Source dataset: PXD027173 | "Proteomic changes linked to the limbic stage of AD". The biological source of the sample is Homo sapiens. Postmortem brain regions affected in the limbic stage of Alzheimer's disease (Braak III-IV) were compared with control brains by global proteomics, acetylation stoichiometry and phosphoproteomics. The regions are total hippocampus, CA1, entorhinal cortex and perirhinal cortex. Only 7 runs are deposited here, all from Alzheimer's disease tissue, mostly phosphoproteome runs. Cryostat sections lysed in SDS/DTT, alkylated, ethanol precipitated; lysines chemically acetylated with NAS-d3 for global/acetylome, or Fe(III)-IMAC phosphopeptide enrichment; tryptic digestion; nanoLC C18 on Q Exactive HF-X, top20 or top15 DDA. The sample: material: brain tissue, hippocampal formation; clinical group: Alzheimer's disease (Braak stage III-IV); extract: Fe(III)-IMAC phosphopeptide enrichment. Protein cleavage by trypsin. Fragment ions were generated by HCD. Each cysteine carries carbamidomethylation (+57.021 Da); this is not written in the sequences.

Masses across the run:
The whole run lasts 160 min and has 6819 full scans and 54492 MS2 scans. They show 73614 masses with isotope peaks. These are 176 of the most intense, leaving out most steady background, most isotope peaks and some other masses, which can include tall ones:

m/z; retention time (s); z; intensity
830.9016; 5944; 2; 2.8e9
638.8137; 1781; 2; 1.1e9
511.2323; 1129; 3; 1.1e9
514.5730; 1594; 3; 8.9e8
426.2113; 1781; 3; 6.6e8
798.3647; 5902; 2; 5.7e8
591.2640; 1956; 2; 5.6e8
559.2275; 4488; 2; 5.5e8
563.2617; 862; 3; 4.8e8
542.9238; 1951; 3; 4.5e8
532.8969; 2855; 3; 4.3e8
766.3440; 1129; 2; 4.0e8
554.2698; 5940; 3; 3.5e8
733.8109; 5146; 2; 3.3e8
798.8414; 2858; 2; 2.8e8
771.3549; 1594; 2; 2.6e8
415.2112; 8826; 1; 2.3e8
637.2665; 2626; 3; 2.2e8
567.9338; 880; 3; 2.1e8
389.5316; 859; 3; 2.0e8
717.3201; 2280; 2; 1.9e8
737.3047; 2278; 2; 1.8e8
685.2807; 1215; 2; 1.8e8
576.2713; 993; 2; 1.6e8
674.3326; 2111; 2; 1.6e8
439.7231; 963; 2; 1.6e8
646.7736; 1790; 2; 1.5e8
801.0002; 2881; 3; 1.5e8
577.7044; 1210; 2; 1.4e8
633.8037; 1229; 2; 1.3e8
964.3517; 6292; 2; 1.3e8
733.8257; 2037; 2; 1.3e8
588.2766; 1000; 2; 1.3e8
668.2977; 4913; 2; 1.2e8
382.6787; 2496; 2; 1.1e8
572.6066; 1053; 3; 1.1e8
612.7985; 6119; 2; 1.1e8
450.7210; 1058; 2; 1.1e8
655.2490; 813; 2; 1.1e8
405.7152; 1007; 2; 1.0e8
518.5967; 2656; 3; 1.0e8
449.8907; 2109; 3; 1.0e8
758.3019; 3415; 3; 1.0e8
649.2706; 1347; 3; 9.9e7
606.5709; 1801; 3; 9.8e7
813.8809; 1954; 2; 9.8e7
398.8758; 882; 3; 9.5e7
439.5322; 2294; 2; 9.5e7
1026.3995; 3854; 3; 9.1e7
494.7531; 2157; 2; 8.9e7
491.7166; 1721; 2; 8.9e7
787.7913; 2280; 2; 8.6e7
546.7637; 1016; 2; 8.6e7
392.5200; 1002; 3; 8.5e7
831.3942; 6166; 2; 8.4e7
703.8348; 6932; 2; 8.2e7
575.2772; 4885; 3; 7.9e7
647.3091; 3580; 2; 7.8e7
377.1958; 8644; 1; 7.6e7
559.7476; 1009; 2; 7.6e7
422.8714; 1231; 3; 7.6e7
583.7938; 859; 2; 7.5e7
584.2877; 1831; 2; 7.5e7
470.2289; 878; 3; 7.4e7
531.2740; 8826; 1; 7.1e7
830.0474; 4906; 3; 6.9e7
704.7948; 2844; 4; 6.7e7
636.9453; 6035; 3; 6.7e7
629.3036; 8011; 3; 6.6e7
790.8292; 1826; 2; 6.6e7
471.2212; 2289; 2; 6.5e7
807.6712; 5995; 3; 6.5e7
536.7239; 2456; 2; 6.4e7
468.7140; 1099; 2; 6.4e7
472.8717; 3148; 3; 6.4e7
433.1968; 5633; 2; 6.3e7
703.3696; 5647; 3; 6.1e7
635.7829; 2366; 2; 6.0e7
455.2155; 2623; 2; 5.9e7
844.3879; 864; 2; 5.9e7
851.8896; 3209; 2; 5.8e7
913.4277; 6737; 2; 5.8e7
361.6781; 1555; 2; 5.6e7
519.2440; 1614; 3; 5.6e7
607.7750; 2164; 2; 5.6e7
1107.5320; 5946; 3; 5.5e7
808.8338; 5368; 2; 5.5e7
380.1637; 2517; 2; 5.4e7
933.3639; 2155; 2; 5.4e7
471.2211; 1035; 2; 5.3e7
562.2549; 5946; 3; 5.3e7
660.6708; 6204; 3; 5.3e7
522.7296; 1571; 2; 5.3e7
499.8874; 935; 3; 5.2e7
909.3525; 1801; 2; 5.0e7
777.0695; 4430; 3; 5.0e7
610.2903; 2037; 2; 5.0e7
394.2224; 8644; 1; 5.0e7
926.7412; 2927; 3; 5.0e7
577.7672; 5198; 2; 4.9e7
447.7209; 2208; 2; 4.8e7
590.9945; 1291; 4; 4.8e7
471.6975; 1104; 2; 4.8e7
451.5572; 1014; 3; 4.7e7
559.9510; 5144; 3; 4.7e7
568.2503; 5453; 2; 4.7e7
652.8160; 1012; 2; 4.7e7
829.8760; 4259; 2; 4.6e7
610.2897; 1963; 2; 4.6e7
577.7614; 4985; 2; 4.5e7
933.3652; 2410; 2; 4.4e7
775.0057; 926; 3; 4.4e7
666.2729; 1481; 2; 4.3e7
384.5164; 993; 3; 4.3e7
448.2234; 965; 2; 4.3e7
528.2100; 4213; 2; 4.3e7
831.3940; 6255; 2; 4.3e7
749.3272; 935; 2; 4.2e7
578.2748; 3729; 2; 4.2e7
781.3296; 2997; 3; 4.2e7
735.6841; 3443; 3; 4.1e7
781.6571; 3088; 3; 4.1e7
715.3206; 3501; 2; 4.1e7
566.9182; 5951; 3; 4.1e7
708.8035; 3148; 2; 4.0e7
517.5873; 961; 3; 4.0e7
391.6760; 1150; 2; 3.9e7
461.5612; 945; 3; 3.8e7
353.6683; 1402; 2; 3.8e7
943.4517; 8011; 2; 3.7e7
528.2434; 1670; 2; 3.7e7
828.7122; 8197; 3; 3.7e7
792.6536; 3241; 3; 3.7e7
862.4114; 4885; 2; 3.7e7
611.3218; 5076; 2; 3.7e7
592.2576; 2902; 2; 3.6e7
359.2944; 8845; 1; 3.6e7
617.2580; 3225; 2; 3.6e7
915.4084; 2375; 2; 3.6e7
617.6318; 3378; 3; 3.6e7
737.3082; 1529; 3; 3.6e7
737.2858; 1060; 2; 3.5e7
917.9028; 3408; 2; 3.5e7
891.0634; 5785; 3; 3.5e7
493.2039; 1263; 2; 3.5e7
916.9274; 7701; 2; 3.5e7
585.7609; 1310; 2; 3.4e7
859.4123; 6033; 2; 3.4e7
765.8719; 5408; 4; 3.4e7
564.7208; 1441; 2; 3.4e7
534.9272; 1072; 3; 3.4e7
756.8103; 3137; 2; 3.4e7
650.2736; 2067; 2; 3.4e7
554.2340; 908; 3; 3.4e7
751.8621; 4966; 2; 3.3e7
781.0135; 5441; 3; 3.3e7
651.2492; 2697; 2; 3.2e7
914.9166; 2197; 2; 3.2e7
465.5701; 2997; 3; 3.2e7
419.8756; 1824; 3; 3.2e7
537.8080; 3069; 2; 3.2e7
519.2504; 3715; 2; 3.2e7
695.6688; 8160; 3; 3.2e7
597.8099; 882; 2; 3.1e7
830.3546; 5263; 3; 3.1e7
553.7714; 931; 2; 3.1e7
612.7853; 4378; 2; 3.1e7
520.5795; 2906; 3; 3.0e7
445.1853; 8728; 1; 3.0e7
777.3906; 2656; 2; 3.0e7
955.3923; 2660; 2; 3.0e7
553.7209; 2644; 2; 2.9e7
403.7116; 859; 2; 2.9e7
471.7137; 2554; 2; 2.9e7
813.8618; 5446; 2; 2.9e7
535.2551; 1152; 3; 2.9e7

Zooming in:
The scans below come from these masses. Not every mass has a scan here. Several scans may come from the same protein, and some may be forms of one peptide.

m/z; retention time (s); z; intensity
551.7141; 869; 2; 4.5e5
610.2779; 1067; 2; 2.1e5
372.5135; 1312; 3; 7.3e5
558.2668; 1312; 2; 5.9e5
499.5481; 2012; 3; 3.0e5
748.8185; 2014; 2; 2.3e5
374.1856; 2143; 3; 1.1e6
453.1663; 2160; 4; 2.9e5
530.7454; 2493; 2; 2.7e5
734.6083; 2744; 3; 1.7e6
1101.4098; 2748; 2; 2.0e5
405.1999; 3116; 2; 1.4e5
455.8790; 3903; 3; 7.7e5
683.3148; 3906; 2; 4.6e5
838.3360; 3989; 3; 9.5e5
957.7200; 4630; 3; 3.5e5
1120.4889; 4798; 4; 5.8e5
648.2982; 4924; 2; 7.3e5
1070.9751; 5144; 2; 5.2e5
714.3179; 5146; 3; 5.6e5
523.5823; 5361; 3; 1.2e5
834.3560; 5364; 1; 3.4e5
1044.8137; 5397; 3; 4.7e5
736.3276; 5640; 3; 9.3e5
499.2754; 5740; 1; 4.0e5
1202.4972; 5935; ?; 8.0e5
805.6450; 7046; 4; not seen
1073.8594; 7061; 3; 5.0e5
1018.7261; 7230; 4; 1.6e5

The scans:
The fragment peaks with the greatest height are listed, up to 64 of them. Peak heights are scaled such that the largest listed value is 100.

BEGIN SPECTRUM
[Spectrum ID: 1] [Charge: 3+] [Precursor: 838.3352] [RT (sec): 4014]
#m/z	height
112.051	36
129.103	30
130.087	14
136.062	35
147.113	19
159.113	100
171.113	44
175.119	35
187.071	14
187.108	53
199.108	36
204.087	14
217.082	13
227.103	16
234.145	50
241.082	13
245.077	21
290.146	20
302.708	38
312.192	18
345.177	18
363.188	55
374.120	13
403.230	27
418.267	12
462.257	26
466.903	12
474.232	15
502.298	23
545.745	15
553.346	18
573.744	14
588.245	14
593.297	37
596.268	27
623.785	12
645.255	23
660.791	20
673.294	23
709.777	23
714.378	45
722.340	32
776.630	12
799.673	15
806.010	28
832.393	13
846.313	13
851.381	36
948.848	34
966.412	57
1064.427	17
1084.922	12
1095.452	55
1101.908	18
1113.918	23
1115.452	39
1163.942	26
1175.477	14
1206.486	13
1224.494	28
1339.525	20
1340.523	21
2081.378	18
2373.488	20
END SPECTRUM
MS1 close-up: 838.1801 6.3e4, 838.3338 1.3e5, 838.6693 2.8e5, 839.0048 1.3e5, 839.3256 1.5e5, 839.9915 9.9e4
Best candidate: TPLATHQS[Phospho]EEDEEDEEMVESK (likely); else TPLAT[Phospho]HQSEEDEEDEEMVESK (long shot)
The peaks do not settle the modification site.
Protein: Cytoplasmic dynein 1 intermediate chain 1 (DYNC1I1, O14576)
Fragment ions (top candidate):
147.113: y1
234.145: y2
363.188: y3
462.257: y4
593.297: y5
722.340: y6
851.381: y7
966.412: y8
1095.452: y9
1224.494: y10
1339.525: y11
1206.486: y20++
199.108: b2
312.192: b3
645.255: b11++
709.777: b12++
129.103: y1-H2O
130.087: y1-NH3
345.177: y3-H2O
474.232: b9-H3PO4++
596.268: b11-H3PO4++
660.791: b12-H3PO4++
171.113: a2
217.082: int(ES)
245.077: int(ED)
374.120: int(EED)
1340.523: y11 iso1

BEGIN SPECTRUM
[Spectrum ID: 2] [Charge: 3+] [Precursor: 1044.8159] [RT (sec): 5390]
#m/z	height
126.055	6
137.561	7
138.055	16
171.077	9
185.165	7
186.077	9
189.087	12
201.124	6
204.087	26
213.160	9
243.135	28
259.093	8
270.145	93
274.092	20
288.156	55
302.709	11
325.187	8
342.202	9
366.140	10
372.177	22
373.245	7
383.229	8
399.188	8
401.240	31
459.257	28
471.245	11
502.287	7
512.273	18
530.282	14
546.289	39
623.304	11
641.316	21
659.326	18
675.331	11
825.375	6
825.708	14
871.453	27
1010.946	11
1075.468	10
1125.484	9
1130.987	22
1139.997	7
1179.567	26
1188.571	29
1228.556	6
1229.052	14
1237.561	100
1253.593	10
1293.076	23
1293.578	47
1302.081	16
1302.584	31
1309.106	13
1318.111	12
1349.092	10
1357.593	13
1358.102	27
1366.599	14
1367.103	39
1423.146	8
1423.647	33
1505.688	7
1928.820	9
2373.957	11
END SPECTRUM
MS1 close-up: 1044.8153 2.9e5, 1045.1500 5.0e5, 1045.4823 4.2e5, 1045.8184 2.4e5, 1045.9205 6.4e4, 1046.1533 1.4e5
Best candidate: STVLEEPVQEDATQETHISS[Phospho]PVESPSQK (toss-up); else STVLEEPVQEDATQETHIS[Phospho]SPVESPSQK (toss-up)
The peaks do not settle the modification site.
Protein: Ankyrin repeat and sterile alpha motif domain-containing protein 1B (ANKS1B, Q7Z6G8)
Fragment ions (top candidate):
459.257: y4
546.289: y5
675.331: y6
871.453: y8
1125.484: y10
1010.946: y18++
1075.468: y19++
1237.561: y22++
1302.081: y23++
1366.599: y24++
1423.146: y25++
189.087: b2
288.156: b3
401.240: b4
530.282: b5
659.326: b6
1130.987: y20-NH3++
1188.571: y22-H3PO4++
1228.556: y22-H2O++
1229.052: y22-NH3++
1293.076: y23-H2O++
1293.578: y23-NH3++
171.077: b2-H2O
270.145: b3-H2O
383.229: b4-H2O
512.273: b5-H2O
641.316: b6-H2O
373.245: a4
502.287: a5
185.165: int(VL-CO)
201.124: int(TV)
213.160: int(VL)
243.135: int(LE)
259.093: int(EE)
325.187: int(PVQ)
342.202: int(VLE)
372.177: int(LEE)
471.245: int(VLEE)
1302.584: y23++ iso1
1367.103: y24++ iso1

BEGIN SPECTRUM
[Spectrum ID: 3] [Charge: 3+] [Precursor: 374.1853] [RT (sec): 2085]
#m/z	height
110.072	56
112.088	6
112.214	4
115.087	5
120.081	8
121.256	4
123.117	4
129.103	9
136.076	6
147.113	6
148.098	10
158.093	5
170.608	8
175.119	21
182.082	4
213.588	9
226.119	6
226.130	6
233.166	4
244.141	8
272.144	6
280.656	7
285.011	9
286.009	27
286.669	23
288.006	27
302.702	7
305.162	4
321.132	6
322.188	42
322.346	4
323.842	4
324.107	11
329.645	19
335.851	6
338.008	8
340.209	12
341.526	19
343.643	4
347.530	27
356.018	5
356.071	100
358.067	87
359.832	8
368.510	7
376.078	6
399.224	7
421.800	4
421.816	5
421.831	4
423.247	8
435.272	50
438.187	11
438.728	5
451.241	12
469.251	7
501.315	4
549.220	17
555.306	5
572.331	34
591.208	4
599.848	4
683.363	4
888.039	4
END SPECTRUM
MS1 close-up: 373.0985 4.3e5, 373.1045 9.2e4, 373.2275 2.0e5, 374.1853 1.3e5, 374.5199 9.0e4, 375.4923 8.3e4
Best candidate: RS[Phospho]PQHLFR (near certain)
Protein: Adenylate cyclase type 2 (ADCY2, Q08462)
Fragment ions:
175.119: y1
322.188: y2
435.272: y3
572.331: y4
286.669: y4++
399.224: y6++
324.107: b2
549.220: b4
343.643: b5++
158.093: y1-NH3
305.162: y2-NH3
555.306: y4-NH3
683.363: y5-NH3
226.130: b2-H3PO4
451.241: b4-H3PO4
341.526: precursor-H3PO4+++
368.510: precursor-NH3+++
110.072: immonium H
112.088: immonium R-NH3
120.081: immonium F

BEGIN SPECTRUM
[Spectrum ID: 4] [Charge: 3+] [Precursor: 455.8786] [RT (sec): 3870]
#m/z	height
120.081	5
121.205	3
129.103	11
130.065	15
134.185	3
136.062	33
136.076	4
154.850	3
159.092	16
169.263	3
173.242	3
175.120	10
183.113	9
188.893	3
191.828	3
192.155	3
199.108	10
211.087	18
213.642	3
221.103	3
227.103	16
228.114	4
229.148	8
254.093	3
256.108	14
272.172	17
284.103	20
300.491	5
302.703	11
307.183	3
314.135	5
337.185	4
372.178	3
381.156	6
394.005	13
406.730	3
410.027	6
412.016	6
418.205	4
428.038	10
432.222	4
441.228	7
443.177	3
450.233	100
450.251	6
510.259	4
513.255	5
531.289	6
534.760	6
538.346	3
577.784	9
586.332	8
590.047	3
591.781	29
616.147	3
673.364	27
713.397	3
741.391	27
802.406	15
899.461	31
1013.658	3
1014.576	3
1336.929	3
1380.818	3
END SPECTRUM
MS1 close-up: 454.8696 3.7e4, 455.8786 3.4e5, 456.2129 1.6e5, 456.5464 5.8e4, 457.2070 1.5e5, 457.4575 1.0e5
Best candidate: LS[Phospho]WPESEGKPR (near certain)
Protein: Arf-GAP with GTPase, ANK repeat and PH domain-containing protein 2 (AGAP2, Q99490)
Fragment ions:
175.120: y1
272.172: y2
229.148: y4++
586.332: y5
673.364: y6
337.185: y6++
802.406: y7
899.461: y8
450.233: y8++
300.491: y8+++
441.228: y8-H2O++
534.760: y9-NH3++
577.784: y10-H3PO4++
183.113: b2-H3PO4
199.108: int(PE-CO)
227.103: int(PE)
314.135: int(PES)
443.177: int(PESE)
159.092: immonium W

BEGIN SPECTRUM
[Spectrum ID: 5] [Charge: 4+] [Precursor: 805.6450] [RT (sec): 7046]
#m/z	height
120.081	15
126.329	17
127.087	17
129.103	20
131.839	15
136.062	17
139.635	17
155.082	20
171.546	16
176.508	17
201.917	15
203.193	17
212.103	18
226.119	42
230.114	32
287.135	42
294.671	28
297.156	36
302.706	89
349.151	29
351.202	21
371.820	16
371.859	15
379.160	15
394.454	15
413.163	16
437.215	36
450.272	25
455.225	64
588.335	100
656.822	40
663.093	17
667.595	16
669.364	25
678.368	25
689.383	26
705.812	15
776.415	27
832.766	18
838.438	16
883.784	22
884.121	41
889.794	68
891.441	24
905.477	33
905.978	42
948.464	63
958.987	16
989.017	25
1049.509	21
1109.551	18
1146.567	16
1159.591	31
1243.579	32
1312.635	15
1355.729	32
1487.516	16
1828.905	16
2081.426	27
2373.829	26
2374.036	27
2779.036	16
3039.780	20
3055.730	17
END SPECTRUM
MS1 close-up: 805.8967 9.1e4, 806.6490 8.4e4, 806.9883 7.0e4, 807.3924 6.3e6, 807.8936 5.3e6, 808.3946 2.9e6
Best candidate: ASAGPAPGPVVTAEGLHPSLPSPT[Phospho]GN[Deamidated]STPLGSSK (very likely)
Protein: TBC1 domain family member 10B (TBC1D10B, Q4KMP7)
Fragment ions:
588.335: y6
294.671: y6++
689.383: y7
776.415: y8
891.441: y9
948.464: y10
705.812: y14++
230.114: b3
287.135: b4
455.225: b6
905.477: b20++
129.103: y1-H2O
1312.635: y14-H3PO4
656.822: y14-H3PO4++
958.987: y20-H3PO4++
1109.551: y23-H3PO4++
212.103: b3-H2O
437.215: b6-H2O
226.119: int(AGP)
297.156: int(AGPA)
351.202: int(PGPV)
450.272: int(PGPVV)
905.978: b20++ iso1

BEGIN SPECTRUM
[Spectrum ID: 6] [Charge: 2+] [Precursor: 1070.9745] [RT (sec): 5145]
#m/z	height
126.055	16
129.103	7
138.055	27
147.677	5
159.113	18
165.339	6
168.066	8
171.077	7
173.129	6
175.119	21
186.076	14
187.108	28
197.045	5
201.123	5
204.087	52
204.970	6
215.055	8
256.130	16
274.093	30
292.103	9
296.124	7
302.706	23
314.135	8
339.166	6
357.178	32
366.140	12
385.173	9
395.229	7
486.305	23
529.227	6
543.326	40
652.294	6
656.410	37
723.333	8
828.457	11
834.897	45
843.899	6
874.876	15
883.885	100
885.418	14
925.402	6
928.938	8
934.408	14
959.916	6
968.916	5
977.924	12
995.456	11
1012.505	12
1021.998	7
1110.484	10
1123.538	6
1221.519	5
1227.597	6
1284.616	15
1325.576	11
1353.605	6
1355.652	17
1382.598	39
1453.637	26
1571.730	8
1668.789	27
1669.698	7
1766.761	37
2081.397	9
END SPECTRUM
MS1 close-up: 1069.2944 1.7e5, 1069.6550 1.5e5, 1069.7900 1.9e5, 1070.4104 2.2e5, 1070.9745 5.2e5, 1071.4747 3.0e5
Best candidate: SVSTPSEAGSQDS[Phospho]GDLGPLTR (near certain)
Protein: Cytoplasmic dynein 1 intermediate chain 1 (DYNC1I1, O14576)
Fragment ions:
175.119: y1
486.305: y4
543.326: y5
656.410: y6
828.457: y8
995.456: y9
1110.484: y10
1325.576: y12
1382.598: y13
1453.637: y14
1669.698: y16
1766.761: y17
883.885: y17++
934.408: y18++
977.924: y19++
187.108: b2
1012.505: y10-H3PO4
1221.519: y11-NH3
1227.597: y12-H3PO4
1284.616: y13-H3PO4
1355.652: y14-H3PO4
1571.730: y16-H3PO4
1668.789: y17-H3PO4
834.897: y17-H3PO4++
874.876: y17-H2O++
885.418: y18-H3PO4++
925.402: y18-H2O++
928.938: y19-H3PO4++
968.916: y19-H2O++
256.130: b3-H2O
357.178: b4-H2O
159.113: a2
296.124: int(PSE-H2O)
314.135: int(PSE)
385.173: int(PSEA)
529.227: int(PSEAGS)

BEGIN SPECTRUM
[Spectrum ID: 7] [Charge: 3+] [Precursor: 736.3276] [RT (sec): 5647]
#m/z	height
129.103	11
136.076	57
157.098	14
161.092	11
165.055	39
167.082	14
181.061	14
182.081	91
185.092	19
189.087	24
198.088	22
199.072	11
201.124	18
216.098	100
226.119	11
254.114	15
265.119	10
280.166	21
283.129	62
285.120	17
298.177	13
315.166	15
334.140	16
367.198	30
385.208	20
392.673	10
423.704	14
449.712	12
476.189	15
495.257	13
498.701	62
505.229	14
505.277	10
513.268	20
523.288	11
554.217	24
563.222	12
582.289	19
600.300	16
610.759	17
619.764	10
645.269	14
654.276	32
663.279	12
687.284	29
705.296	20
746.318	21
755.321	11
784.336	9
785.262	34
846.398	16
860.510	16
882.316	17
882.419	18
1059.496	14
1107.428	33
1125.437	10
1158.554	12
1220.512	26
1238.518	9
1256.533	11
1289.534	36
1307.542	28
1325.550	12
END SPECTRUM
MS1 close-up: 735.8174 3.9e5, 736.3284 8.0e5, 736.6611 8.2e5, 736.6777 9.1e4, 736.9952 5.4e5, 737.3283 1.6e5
Best candidate: EPSGNHT[Phospho]PPQLSPSLSQSTY (toss-up); else EPS[Phospho]GNHTPPQLSPSLSQSTY (long shot)
The peaks do not settle the modification site.
Protein: Ankyrin repeat and sterile alpha motif domain-containing protein 1B (ANKS1B, Q7Z6G8)
Fragment ions (top candidate):
182.081: y1
283.129: y2
882.419: y8
1125.437: b10
563.222: b10++
1238.518: b11
619.764: b11++
1325.550: b12
663.279: b12++
755.321: b14++
265.119: y2-H2O
705.296: b7-H3PO4
785.262: b7-H2O
882.316: b8-H2O
1107.428: b10-H2O
554.217: b10-H2O++
1220.512: b11-H2O
610.759: b11-H2O++
1307.542: b12-H2O
654.276: b12-H2O++
746.318: b14-H2O++
157.098: int(PS-CO)
161.092: int(ST-CO)
167.082: int(PS-H2O)
185.092: int(PS)
189.087: int(ST)
198.088: int(SQ-H2O)
201.124: int(LS)
216.098: int(SQ)
226.119: int(PQ)
280.166: int(LSP-H2O)
298.177: int(LSP)
385.208: int(LSPS)
513.268: int(PSLSQ)
523.288: int(PPQLS)
600.300: int(PSLSQS)
136.076: immonium Y

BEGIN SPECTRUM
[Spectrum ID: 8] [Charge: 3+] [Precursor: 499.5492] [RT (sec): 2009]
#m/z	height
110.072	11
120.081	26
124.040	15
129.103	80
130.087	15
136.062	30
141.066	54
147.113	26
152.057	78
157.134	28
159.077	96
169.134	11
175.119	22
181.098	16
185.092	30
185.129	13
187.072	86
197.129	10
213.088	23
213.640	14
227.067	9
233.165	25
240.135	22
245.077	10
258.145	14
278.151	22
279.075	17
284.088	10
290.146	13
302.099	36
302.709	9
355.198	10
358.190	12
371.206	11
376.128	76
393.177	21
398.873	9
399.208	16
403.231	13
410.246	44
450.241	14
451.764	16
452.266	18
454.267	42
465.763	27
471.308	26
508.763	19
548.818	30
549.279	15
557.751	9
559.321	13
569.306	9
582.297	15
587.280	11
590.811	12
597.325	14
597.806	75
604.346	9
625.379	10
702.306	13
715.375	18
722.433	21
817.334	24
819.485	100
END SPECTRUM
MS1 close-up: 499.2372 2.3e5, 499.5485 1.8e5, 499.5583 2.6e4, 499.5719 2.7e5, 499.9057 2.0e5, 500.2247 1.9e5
Best candidate: KEPVQDDS[Phospho]DLDR (very likely)
Protein: Cytoplasmic dynein 1 intermediate chain 1 (DYNC1I1, O14576)
Fragment ions:
175.119: y1
290.146: y2
403.231: y3
258.145: b2
355.198: b3
454.267: b4
587.280: y5-H3PO4
702.306: y6-H3PO4
817.334: y7-H3PO4
240.135: b2-H2O

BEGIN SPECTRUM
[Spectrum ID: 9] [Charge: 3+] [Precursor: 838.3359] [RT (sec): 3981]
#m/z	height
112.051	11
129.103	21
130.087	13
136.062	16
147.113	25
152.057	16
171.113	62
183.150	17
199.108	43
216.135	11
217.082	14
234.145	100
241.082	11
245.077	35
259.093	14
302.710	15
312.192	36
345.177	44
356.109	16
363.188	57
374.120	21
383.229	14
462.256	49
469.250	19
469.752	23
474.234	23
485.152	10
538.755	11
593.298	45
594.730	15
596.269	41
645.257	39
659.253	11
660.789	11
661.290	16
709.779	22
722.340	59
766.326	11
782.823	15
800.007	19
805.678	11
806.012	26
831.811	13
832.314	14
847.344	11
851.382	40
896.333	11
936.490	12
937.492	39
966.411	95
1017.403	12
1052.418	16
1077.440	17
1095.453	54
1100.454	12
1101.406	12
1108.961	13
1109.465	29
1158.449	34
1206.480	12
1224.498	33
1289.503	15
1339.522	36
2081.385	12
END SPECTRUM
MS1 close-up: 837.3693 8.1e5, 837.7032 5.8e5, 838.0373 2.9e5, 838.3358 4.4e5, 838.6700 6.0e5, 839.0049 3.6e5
Best candidate: TPLATHQS[Phospho]EEDEEDEEMVESK (very likely); else TPLAT[Phospho]HQSEEDEEDEEMVESK (long shot)
The peaks do not settle the modification site.
Protein: Cytoplasmic dynein 1 intermediate chain 1 (DYNC1I1, O14576)
Fragment ions (top candidate):
147.113: y1
234.145: y2
363.188: y3
462.256: y4
593.298: y5
722.340: y6
851.382: y7
966.411: y8
1095.453: y9
1224.498: y10
1339.522: y11
1101.406: y18++
1206.480: y20++
199.108: b2
312.192: b3
383.229: b4
1289.503: b11
645.257: b11++
709.779: b12++
831.811: b14++
896.333: b15++
129.103: y1-H2O
130.087: y1-NH3
216.135: y2-H2O
345.177: y3-H2O
1077.440: y9-H2O
1052.418: y18-H3PO4++
1108.961: y19-H3PO4++
474.234: b9-H3PO4++
538.755: b10-H3PO4++
596.269: b11-H3PO4++
660.789: b12-H3PO4++
782.823: b14-H3PO4++
847.344: b15-H3PO4++
171.113: a2
805.678: precursor-H3PO4+++
217.082: int(ES)
241.082: int(EE-H2O)
245.077: int(ED)
259.093: int(EE)
356.109: int(EED-H2O)
374.120: int(EED)
661.290: b12-H3PO4++ iso1
806.012: precursor-H3PO4+++ iso1
832.314: b14++ iso1
1109.465: y19-H3PO4++ iso1

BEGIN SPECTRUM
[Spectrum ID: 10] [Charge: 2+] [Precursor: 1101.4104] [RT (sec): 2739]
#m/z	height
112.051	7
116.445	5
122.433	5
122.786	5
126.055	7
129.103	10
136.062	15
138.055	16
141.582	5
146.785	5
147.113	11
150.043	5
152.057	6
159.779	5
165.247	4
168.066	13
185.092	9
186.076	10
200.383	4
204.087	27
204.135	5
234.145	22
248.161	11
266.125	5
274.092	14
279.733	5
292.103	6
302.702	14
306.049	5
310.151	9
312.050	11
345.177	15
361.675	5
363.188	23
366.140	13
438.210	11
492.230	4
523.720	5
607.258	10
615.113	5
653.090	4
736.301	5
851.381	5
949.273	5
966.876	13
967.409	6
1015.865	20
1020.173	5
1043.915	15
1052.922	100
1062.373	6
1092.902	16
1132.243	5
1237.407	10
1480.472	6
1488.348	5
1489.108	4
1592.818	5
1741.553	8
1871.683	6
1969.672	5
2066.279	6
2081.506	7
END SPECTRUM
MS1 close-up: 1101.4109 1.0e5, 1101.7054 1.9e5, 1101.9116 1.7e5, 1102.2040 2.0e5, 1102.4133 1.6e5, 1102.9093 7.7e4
Relative to scan 9, this peptide measures about 311.18 Da lighter. The peaks in common include that scan's y1, y2, y3 and y7.
Best candidate: ATHQS[Phospho]EEDEEDEEMVESK (very likely)
Protein: Cytoplasmic dynein 1 intermediate chain 1 (DYNC1I1, O14576)
Fragment ions:
147.113: y1
234.145: y2
363.188: y3
851.381: y7
310.151: b3
438.210: b4
1480.472: b12
129.103: y1-H2O
345.177: y3-H2O
1092.902: precursor-NH3++

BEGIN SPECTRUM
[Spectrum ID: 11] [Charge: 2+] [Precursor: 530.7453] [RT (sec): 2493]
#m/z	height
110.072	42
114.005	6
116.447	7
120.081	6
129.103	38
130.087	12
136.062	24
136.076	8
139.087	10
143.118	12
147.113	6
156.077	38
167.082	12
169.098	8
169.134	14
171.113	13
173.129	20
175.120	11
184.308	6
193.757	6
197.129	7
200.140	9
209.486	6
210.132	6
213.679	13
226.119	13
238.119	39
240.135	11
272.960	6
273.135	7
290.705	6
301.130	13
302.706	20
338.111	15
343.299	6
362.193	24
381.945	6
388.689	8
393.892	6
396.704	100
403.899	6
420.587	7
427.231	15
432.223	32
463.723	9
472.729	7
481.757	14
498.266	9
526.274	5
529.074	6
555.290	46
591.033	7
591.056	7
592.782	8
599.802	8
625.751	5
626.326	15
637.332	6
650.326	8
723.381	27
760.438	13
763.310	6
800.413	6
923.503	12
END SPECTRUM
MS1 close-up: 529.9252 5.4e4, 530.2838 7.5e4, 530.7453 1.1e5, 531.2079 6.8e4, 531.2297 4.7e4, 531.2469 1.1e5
Best candidate: VAS[Phospho]PAGAGTLH (near certain)
Protein: Guanine nucleotide exchange protein SMCR8 (SMCR8, Q8TEV9)
Fragment ions:
156.077: y1
427.231: y4
498.266: y5
555.290: y6
626.326: y7
723.381: y8
362.193: y8++
171.113: b2
338.111: b3
396.704: y9-H3PO4++
432.223: y10-H3PO4++
240.135: b3-H3PO4
143.118: a2
481.757: precursor-H3PO4++
169.098: int(PA)
226.119: int(PAG)
110.072: immonium H

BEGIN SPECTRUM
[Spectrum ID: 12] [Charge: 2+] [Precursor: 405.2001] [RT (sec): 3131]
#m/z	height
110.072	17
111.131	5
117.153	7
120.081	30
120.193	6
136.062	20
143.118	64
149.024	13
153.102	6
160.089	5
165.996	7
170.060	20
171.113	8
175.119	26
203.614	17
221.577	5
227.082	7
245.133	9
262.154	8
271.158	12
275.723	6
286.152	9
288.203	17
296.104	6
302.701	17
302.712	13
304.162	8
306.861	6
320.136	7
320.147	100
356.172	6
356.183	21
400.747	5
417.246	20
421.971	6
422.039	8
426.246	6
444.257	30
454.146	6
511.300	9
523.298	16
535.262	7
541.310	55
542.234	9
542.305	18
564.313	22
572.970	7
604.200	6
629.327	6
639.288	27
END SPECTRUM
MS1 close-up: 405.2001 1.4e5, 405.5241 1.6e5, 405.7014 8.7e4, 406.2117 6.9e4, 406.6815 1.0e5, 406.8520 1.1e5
Best candidate: GIPSS[Phospho]LR (toss-up); else GIPS[Phospho]SLR (toss-up)
The peaks do not settle the modification site.
Protein: TBC1 domain family member 10B (TBC1D10B, Q4KMP7)
Fragment ions (top candidate):
175.119: y1
288.203: y2
542.234: y4
639.288: y5
320.147: y5++
171.113: b2
444.257: y4-H3PO4
541.310: y5-H3PO4
271.158: y5-H3PO4++
153.102: b2-H2O
143.118: a2

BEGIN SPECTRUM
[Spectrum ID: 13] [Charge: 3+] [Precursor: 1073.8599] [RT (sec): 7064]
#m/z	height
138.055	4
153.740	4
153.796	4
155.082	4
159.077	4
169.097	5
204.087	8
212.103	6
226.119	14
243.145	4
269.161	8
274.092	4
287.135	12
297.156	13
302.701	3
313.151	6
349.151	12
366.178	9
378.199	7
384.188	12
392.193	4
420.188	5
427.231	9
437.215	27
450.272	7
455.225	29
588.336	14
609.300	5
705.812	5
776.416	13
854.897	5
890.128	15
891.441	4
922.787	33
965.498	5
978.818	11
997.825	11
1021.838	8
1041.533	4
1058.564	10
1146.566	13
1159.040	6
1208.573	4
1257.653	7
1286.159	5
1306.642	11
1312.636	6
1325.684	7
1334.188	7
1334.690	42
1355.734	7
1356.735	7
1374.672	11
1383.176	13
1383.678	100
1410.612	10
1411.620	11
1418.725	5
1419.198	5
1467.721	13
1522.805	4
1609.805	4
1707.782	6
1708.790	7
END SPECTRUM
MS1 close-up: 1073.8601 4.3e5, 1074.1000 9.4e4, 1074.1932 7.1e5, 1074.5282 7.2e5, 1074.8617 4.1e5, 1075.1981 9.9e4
The same neutral mass as scan 5, in a different charge state and at about the same time. A modification may sit on another residue here, which would move the fragments between the two sites. Recurring here: scan 5's b4, b6, y6, y8 and y9.
Best candidate: ASAGPAPGPVVTAEGLHPS[Phospho]LPSPTGN[Deamidated]STPLGSSK (very likely)
Protein: TBC1 domain family member 10B (TBC1D10B, Q4KMP7)
Fragment ions:
378.199: y4
588.336: y6
776.416: y8
891.441: y9
1146.566: y12
1707.782: y17
1383.176: y28++
159.077: b2
287.135: b4
384.188: b5
455.225: b6
609.300: b8
1312.636: y14-H2O
1334.188: y28-H3PO4++
1374.672: y28-NH3++
212.103: b3-H2O
366.178: b5-H2O
437.215: b6-H2O
1058.564: b13-H2O
427.231: a6
226.119: int(AGP)
297.156: int(AGPA)
313.151: int(SAGP)
450.272: int(PGPVV)
1708.790: y17 iso1

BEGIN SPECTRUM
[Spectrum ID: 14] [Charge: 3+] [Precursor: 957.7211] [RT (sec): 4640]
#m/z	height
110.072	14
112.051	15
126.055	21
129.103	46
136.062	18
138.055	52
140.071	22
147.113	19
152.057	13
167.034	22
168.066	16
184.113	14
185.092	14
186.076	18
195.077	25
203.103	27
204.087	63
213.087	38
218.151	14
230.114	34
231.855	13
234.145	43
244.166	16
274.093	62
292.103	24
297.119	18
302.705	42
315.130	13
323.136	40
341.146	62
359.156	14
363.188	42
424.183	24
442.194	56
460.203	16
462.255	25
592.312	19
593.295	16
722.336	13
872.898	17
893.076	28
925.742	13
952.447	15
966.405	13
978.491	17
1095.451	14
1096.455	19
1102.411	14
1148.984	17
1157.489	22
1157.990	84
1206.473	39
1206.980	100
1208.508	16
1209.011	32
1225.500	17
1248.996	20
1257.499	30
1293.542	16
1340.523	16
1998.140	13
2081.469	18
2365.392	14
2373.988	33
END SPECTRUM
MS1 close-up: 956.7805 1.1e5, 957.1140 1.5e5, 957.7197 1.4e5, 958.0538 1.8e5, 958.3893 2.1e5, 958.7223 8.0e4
Relative to scan 9, the neutral mass is about 358.16 Da heavier. Shared peaks include that scan's y2, y3, y4, y5, y6, y8, y9 and y20++.
Best candidate: ETQTPLATHQS[Phospho]EEDEEDEEMVESK (toss-up); else ETQTPLAT[Phospho]HQSEEDEEDEEMVESK (long shot)
The peaks do not settle the modification site.
Protein: Cytoplasmic dynein 1 intermediate chain 1 (DYNC1I1, O14576)
Fragment ions (top candidate):
147.113: y1
234.145: y2
363.188: y3
462.255: y4
593.295: y5
722.336: y6
966.405: y8
1095.451: y9
1206.473: y20++
359.156: b3
460.203: b4
129.103: y1-H2O
1157.489: y20-H3PO4++
213.087: b2-H2O
341.146: b3-H2O
442.194: b4-H2O
203.103: a2
110.072: immonium H
1096.455: y9 iso1
1206.980: y20++ iso1

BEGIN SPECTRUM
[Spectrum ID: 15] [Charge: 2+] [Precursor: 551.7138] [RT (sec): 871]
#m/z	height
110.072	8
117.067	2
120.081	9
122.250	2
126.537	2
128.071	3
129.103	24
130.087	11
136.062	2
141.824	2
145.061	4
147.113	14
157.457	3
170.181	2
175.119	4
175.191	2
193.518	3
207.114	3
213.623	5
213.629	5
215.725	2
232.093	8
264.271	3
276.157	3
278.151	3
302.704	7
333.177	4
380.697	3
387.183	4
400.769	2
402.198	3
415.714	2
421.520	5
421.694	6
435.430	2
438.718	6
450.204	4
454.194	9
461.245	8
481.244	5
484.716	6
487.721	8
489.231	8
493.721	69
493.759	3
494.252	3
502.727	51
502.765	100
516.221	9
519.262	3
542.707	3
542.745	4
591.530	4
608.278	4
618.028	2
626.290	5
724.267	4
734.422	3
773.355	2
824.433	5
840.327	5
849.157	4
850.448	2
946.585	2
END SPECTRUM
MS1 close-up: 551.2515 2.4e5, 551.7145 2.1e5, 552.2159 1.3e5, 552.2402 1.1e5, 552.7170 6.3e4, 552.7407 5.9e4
Best candidate: SGSFHSS[Phospho]GEK (likely); else SGSFHS[Phospho]SGEK (long shot)
The peaks do not settle the modification site.
Protein: Pre-B-cell leukemia transcription factor-interacting protein 1 (PBXIP1, Q96AQ6)
Fragment ions (top candidate):
147.113: y1
276.157: y2
333.177: y3
724.267: y6
145.061: b2
232.093: b3
516.221: b5
129.103: y1-H2O
130.087: y1-NH3
402.198: y4-H3PO4
489.231: y5-H3PO4
626.290: y6-H3PO4
773.355: y7-H3PO4
387.183: y7-H3PO4++
117.067: a2
502.727: precursor-H3PO4++
542.707: precursor-H2O++
110.072: immonium H
120.081: immonium F

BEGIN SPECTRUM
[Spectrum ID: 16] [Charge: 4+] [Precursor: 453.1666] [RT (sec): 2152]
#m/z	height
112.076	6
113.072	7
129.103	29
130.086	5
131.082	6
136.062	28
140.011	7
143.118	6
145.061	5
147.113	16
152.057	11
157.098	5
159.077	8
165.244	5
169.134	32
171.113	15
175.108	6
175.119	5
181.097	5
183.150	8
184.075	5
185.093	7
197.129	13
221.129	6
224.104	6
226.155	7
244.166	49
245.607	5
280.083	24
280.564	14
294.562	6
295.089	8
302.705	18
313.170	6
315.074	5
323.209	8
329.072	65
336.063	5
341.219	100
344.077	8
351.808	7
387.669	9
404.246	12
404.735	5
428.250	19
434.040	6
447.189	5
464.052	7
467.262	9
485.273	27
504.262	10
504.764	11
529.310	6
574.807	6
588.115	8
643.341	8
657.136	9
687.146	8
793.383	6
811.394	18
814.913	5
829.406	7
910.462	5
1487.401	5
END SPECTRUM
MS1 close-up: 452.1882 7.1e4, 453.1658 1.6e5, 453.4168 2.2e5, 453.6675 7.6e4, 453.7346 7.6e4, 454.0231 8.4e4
Best candidate: KDVCIS[Phospho]T[Phospho]DDDCPPK (toss-up)
Protein: Formin-1 (FMN1, Q68DA7), if the peptide is right
Fragment ions:
147.113: y1
244.166: y2
341.219: y3
171.113: y3++
129.103: y1-H2O
130.086: y1-NH3
226.155: y2-H2O
323.209: y3-H2O

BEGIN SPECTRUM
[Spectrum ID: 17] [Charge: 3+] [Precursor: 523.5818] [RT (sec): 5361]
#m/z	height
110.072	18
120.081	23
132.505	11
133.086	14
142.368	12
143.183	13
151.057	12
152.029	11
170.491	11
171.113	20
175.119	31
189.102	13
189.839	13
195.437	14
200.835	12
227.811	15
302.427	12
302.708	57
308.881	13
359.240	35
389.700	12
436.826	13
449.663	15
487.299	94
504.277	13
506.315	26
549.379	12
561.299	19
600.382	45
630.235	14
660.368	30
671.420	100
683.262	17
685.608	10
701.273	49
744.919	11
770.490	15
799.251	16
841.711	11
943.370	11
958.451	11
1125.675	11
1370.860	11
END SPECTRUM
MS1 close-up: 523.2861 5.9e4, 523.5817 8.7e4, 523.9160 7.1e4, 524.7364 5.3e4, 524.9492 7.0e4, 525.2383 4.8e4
Best candidate: T[Phospho]DSQSEAVAIQAIR (toss-up); else TDSQS[Phospho]EAVAIQAIR (long shot); else TDS[Phospho]QSEAVAIQAIR (long shot)
The peaks do not settle the modification site.
Protein: Arf-GAP with GTPase, ANK repeat and PH domain-containing protein 2 (AGAP2, Q99490)
Fragment ions (top candidate):
175.119: y1
359.240: y3
487.299: y4
600.382: y5
671.420: y6
770.490: y7
799.251: b7
630.235: b6-H3PO4
701.273: b7-H3PO4
171.113: int(AV)

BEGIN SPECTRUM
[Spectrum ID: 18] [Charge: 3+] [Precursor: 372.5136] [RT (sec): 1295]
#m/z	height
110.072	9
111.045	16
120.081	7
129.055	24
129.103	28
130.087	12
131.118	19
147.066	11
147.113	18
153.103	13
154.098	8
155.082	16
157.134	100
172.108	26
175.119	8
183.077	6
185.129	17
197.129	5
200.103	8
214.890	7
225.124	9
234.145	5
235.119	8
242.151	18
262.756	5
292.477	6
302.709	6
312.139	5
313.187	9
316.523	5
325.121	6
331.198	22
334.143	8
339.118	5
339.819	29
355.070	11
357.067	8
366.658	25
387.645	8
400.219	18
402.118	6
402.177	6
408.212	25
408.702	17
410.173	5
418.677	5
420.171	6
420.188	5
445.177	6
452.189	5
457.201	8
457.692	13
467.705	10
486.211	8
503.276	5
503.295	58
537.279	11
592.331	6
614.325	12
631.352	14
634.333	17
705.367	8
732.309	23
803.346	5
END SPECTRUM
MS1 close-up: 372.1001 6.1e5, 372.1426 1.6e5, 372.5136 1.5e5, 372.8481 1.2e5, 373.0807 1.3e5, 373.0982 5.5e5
Best candidate: ALQAPHS[Phospho]PSK (near certain)
Protein: Pre-B-cell leukemia transcription factor-interacting protein 1 (PBXIP1, Q96AQ6)
Fragment ions:
147.113: y1
234.145: y2
331.198: y3
732.309: y6
366.658: y6++
803.346: y7
402.177: y7++
185.129: b2
313.187: b3
129.103: y1-H2O
130.087: y1-NH3
400.219: y4-H3PO4
537.279: y5-H3PO4
634.333: y6-H3PO4
705.367: y7-H3PO4
457.201: y8-H2O++
457.692: y8-NH3++
157.134: a2
402.118: int(PHS[Phospho])
110.072: immonium H

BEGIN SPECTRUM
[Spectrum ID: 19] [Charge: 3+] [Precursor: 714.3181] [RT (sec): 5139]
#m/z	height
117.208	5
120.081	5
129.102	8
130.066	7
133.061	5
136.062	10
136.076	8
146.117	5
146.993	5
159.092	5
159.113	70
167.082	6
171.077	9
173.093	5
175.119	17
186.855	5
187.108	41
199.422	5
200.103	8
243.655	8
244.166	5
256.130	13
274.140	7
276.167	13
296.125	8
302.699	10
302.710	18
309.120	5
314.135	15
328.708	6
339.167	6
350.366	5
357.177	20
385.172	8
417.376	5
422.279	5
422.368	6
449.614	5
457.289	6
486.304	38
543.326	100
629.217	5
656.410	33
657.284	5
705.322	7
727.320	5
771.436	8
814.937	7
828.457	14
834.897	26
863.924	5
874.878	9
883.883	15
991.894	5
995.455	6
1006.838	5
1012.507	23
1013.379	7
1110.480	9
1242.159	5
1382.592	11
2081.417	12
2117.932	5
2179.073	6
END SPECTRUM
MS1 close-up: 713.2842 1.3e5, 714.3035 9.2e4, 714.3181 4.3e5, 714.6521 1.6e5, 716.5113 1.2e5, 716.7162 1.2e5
The same neutral mass as scan 6, in a different charge state and at about the same time. Shared peaks include that scan's y4, y5, y6, y8, y9, y10, y13 and y17++.
Best candidate: SVSTPSEAGSQDS[Phospho]GDLGPLTR (near certain)
Protein: Cytoplasmic dynein 1 intermediate chain 1 (DYNC1I1, O14576)
Fragment ions:
175.119: y1
276.167: y2
486.304: y4
243.655: y4++
543.326: y5
656.410: y6
328.708: y6++
771.436: y7
828.457: y8
995.455: y9
1110.480: y10
1382.592: y13
727.320: y14++
883.883: y17++
187.108: b2
274.140: b3
1012.507: y10-H3PO4
834.897: y17-H3PO4++
874.878: y17-H2O++
256.130: b3-H2O
357.177: b4-H2O
159.113: a2
296.125: int(PSE-H2O)
314.135: int(PSE)
385.172: int(PSEA)

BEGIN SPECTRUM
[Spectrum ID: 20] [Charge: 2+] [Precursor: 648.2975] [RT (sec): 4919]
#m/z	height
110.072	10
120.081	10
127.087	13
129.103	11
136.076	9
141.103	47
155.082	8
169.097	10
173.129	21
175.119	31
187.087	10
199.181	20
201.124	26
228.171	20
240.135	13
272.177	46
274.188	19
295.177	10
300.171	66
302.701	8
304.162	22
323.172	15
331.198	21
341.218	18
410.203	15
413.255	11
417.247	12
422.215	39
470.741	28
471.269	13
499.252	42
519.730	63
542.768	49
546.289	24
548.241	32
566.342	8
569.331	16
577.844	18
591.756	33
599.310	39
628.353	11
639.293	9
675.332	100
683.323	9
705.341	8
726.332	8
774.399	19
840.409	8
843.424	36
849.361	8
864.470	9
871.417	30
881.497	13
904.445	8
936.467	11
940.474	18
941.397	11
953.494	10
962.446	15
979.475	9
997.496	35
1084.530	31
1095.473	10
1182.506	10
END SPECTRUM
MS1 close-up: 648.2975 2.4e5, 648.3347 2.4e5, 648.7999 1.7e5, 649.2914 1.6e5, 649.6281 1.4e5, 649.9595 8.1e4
Best candidate: LSGPS[Phospho]VEELER (near certain)
Protein: Golgi-associated PDZ and coiled-coil motif-containing protein (GOPC, Q9HD26)
Fragment ions:
175.119: y1
304.162: y2
417.247: y3
546.289: y4
675.332: y5
774.399: y6
941.397: y7
519.730: y8++
1095.473: y9
548.241: y9++
1182.506: y10
591.756: y10++
201.124: b2
843.424: y7-H3PO4
422.215: y7-H3PO4++
940.474: y8-H3PO4
470.741: y8-H3PO4++
997.496: y9-H3PO4
499.252: y9-H3PO4++
1084.530: y10-H3PO4
542.768: y10-H3PO4++
240.135: b3-H2O
173.129: a2
599.310: precursor-H3PO4++
639.293: precursor-H2O++
127.087: int(GP-CO)
155.082: int(GP)

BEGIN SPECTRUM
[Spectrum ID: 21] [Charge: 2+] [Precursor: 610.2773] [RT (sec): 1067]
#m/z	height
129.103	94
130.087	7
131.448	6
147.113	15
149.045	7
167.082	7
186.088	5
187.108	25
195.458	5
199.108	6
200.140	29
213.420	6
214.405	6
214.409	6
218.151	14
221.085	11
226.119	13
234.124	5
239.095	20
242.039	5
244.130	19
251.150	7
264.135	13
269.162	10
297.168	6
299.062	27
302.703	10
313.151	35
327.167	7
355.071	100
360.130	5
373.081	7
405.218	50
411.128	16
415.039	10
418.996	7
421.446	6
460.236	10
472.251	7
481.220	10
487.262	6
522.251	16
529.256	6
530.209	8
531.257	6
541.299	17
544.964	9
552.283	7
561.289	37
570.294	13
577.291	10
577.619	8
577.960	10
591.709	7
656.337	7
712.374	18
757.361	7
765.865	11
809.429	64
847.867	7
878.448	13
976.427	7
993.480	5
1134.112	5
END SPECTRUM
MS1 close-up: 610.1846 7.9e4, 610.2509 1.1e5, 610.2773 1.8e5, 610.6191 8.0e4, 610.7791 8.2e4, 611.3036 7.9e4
Best candidate: KDS[Phospho]PPAGSPAGR (very likely)
Protein: E3 ubiquitin-protein ligase parkin (PRKN, O60260)
Fragment ions:
487.262: y5
712.374: y8
809.429: y9
405.218: y9++
976.427: y10
244.130: b2
411.128: b3
264.135: y6-NH3++
878.448: y10-H3PO4
993.480: y11-H3PO4
226.119: b2-H2O
313.151: b3-H3PO4
561.289: precursor-H3PO4++

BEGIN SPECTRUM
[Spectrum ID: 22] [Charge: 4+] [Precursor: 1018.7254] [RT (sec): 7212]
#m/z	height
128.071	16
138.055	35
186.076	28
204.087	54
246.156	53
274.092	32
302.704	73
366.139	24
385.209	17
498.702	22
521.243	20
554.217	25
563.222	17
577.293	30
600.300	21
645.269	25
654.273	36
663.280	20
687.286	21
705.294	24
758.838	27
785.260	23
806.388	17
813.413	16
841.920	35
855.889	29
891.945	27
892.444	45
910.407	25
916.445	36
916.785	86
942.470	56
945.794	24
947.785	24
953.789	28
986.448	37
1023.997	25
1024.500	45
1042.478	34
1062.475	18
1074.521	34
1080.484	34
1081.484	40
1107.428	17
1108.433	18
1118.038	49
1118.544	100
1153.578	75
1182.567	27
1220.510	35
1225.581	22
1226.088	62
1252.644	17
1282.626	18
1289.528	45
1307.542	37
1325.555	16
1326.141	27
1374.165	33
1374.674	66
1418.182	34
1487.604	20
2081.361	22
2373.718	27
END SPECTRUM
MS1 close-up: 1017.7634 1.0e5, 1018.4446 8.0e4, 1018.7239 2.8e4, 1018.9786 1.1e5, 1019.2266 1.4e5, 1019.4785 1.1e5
Best candidate: EPSGNHT[Phospho]PPQLSPSLSQSTYTTGGSLDVPHIIM[Oxidation]QGDAR (toss-up); else EPS[Phospho]GNHTPPQLSPSLSQSTYTTGGSLDVPHIIM[Oxidation]QGDAR (toss-up)
The peaks do not settle the modification site.
Protein: Ankyrin repeat and sterile alpha motif domain-containing protein 1B (ANKS1B, Q7Z6G8)
Fragment ions (top candidate):
246.156: y2
806.388: y7
1153.578: y10
577.293: y10++
1252.644: y11
891.945: y17++
942.470: y18++
1023.997: y19++
1074.521: y20++
1118.038: y21++
1225.581: y23++
1374.165: y26++
916.445: y26+++
563.222: b10++
1325.555: b12
663.280: b12++
705.294: b7-H3PO4
785.260: b7-H2O
1107.428: b10-H2O
554.217: b10-H2O++
1220.510: b11-H2O
1307.542: b12-H2O
654.273: b12-H2O++
910.407: b17-H2O++
385.209: int(LSPS)
600.300: int(PSLSQS)
892.444: y17++ iso1
916.785: y26+++ iso1
1024.500: y19++ iso1
1108.433: b10-H2O iso1
1118.544: y21++ iso1
1226.088: y23++ iso1
1374.674: y26++ iso1

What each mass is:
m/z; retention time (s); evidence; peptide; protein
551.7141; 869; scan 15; SGSFHSS[Phospho]GEK (site uncertain); PBXIP1
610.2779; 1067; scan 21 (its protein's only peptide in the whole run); KDS[Phospho]PPAGSPAGR; PRKN (rests on one peptide)
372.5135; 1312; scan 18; ALQAPHS[Phospho]PSK; PBXIP1
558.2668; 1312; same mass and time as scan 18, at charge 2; ALQAPHS[Phospho]PSK; PBXIP1
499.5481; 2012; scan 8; KEPVQDDS[Phospho]DLDR; DYNC1I1
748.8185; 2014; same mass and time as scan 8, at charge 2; KEPVQDDS[Phospho]DLDR; DYNC1I1
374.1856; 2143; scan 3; RS[Phospho]PQHLFR; ADCY2
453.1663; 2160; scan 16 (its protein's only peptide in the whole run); KDVCIS[Phospho]T[Phospho]DDDCPPK (only a guess); FMN1, if the peptide is right (rests on one peptide)
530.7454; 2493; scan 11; VAS[Phospho]PAGAGTLH; SMCR8
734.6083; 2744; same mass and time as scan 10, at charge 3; ATHQS[Phospho]EEDEEDEEMVESK; DYNC1I1
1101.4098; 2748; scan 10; ATHQS[Phospho]EEDEEDEEMVESK; DYNC1I1
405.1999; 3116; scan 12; GIPSS[Phospho]LR (site uncertain); TBC1D10B
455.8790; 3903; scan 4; LS[Phospho]WPESEGKPR; AGAP2
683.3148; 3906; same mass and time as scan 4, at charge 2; LS[Phospho]WPESEGKPR; AGAP2
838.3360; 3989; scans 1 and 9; TPLATHQS[Phospho]EEDEEDEEMVESK (site uncertain); DYNC1I1
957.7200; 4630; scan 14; ETQTPLATHQS[Phospho]EEDEEDEEMVESK (site uncertain); DYNC1I1
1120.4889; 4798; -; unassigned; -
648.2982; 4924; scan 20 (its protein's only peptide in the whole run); LSGPS[Phospho]VEELER; GOPC (rests on one peptide)
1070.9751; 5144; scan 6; SVSTPSEAGSQDS[Phospho]GDLGPLTR; DYNC1I1
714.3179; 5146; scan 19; SVSTPSEAGSQDS[Phospho]GDLGPLTR; DYNC1I1
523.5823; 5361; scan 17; T[Phospho]DSQSEAVAIQAIR (site uncertain); AGAP2
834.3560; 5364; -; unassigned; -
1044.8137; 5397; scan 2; STVLEEPVQEDATQETHISS[Phospho]PVESPSQK (site uncertain); ANKS1B
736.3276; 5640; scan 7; EPSGNHT[Phospho]PPQLSPSLSQSTY (site uncertain); ANKS1B
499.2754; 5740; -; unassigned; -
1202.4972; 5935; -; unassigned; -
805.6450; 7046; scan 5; ASAGPAPGPVVTAEGLHPSLPSPT[Phospho]GN[Deamidated]STPLGSSK; TBC1D10B
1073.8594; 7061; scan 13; ASAGPAPGPVVTAEGLHPS[Phospho]LPSPTGN[Deamidated]STPLGSSK; TBC1D10B
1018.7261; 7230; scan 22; EPSGNHT[Phospho]PPQLSPSLSQSTYTTGGSLDVPHIIM[Oxidation]QGDAR (site uncertain); ANKS1B

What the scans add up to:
- Scans 1, 6, 8, 9, 10, 14 and 19: 5 peptides of Cytoplasmic dynein 1 intermediate chain 1 (DYNC1I1, O14576). These scans cover residues 43-54, 102-122 and 169-192 of its 645 residues.
- Scans 2, 7 and 22: 3 peptides of Ankyrin repeat and sterile alpha motif domain-containing protein 1B (ANKS1B, Q7Z6G8). These scans cover residues 291-318 and 963-1000 of its 1248 residues.
- Scans 4 and 17: 2 peptides of Arf-GAP with GTPase, ANK repeat and PH domain-containing protein 2 (AGAP2, Q99490). These scans cover residues 210-220 and 925-938 of its 1192 residues.
- Scans 5, 12 and 13: 2 peptides of TBC1 domain family member 10B (TBC1D10B, Q4KMP7). These scans cover residues 360-366 and 686-719 of its 808 residues.
- Scans 15 and 18: 2 peptides of Pre-B-cell leukemia transcription factor-interacting protein 1 (PBXIP1, Q96AQ6). These scans cover residues 37-46 and 545-554 of its 731 residues.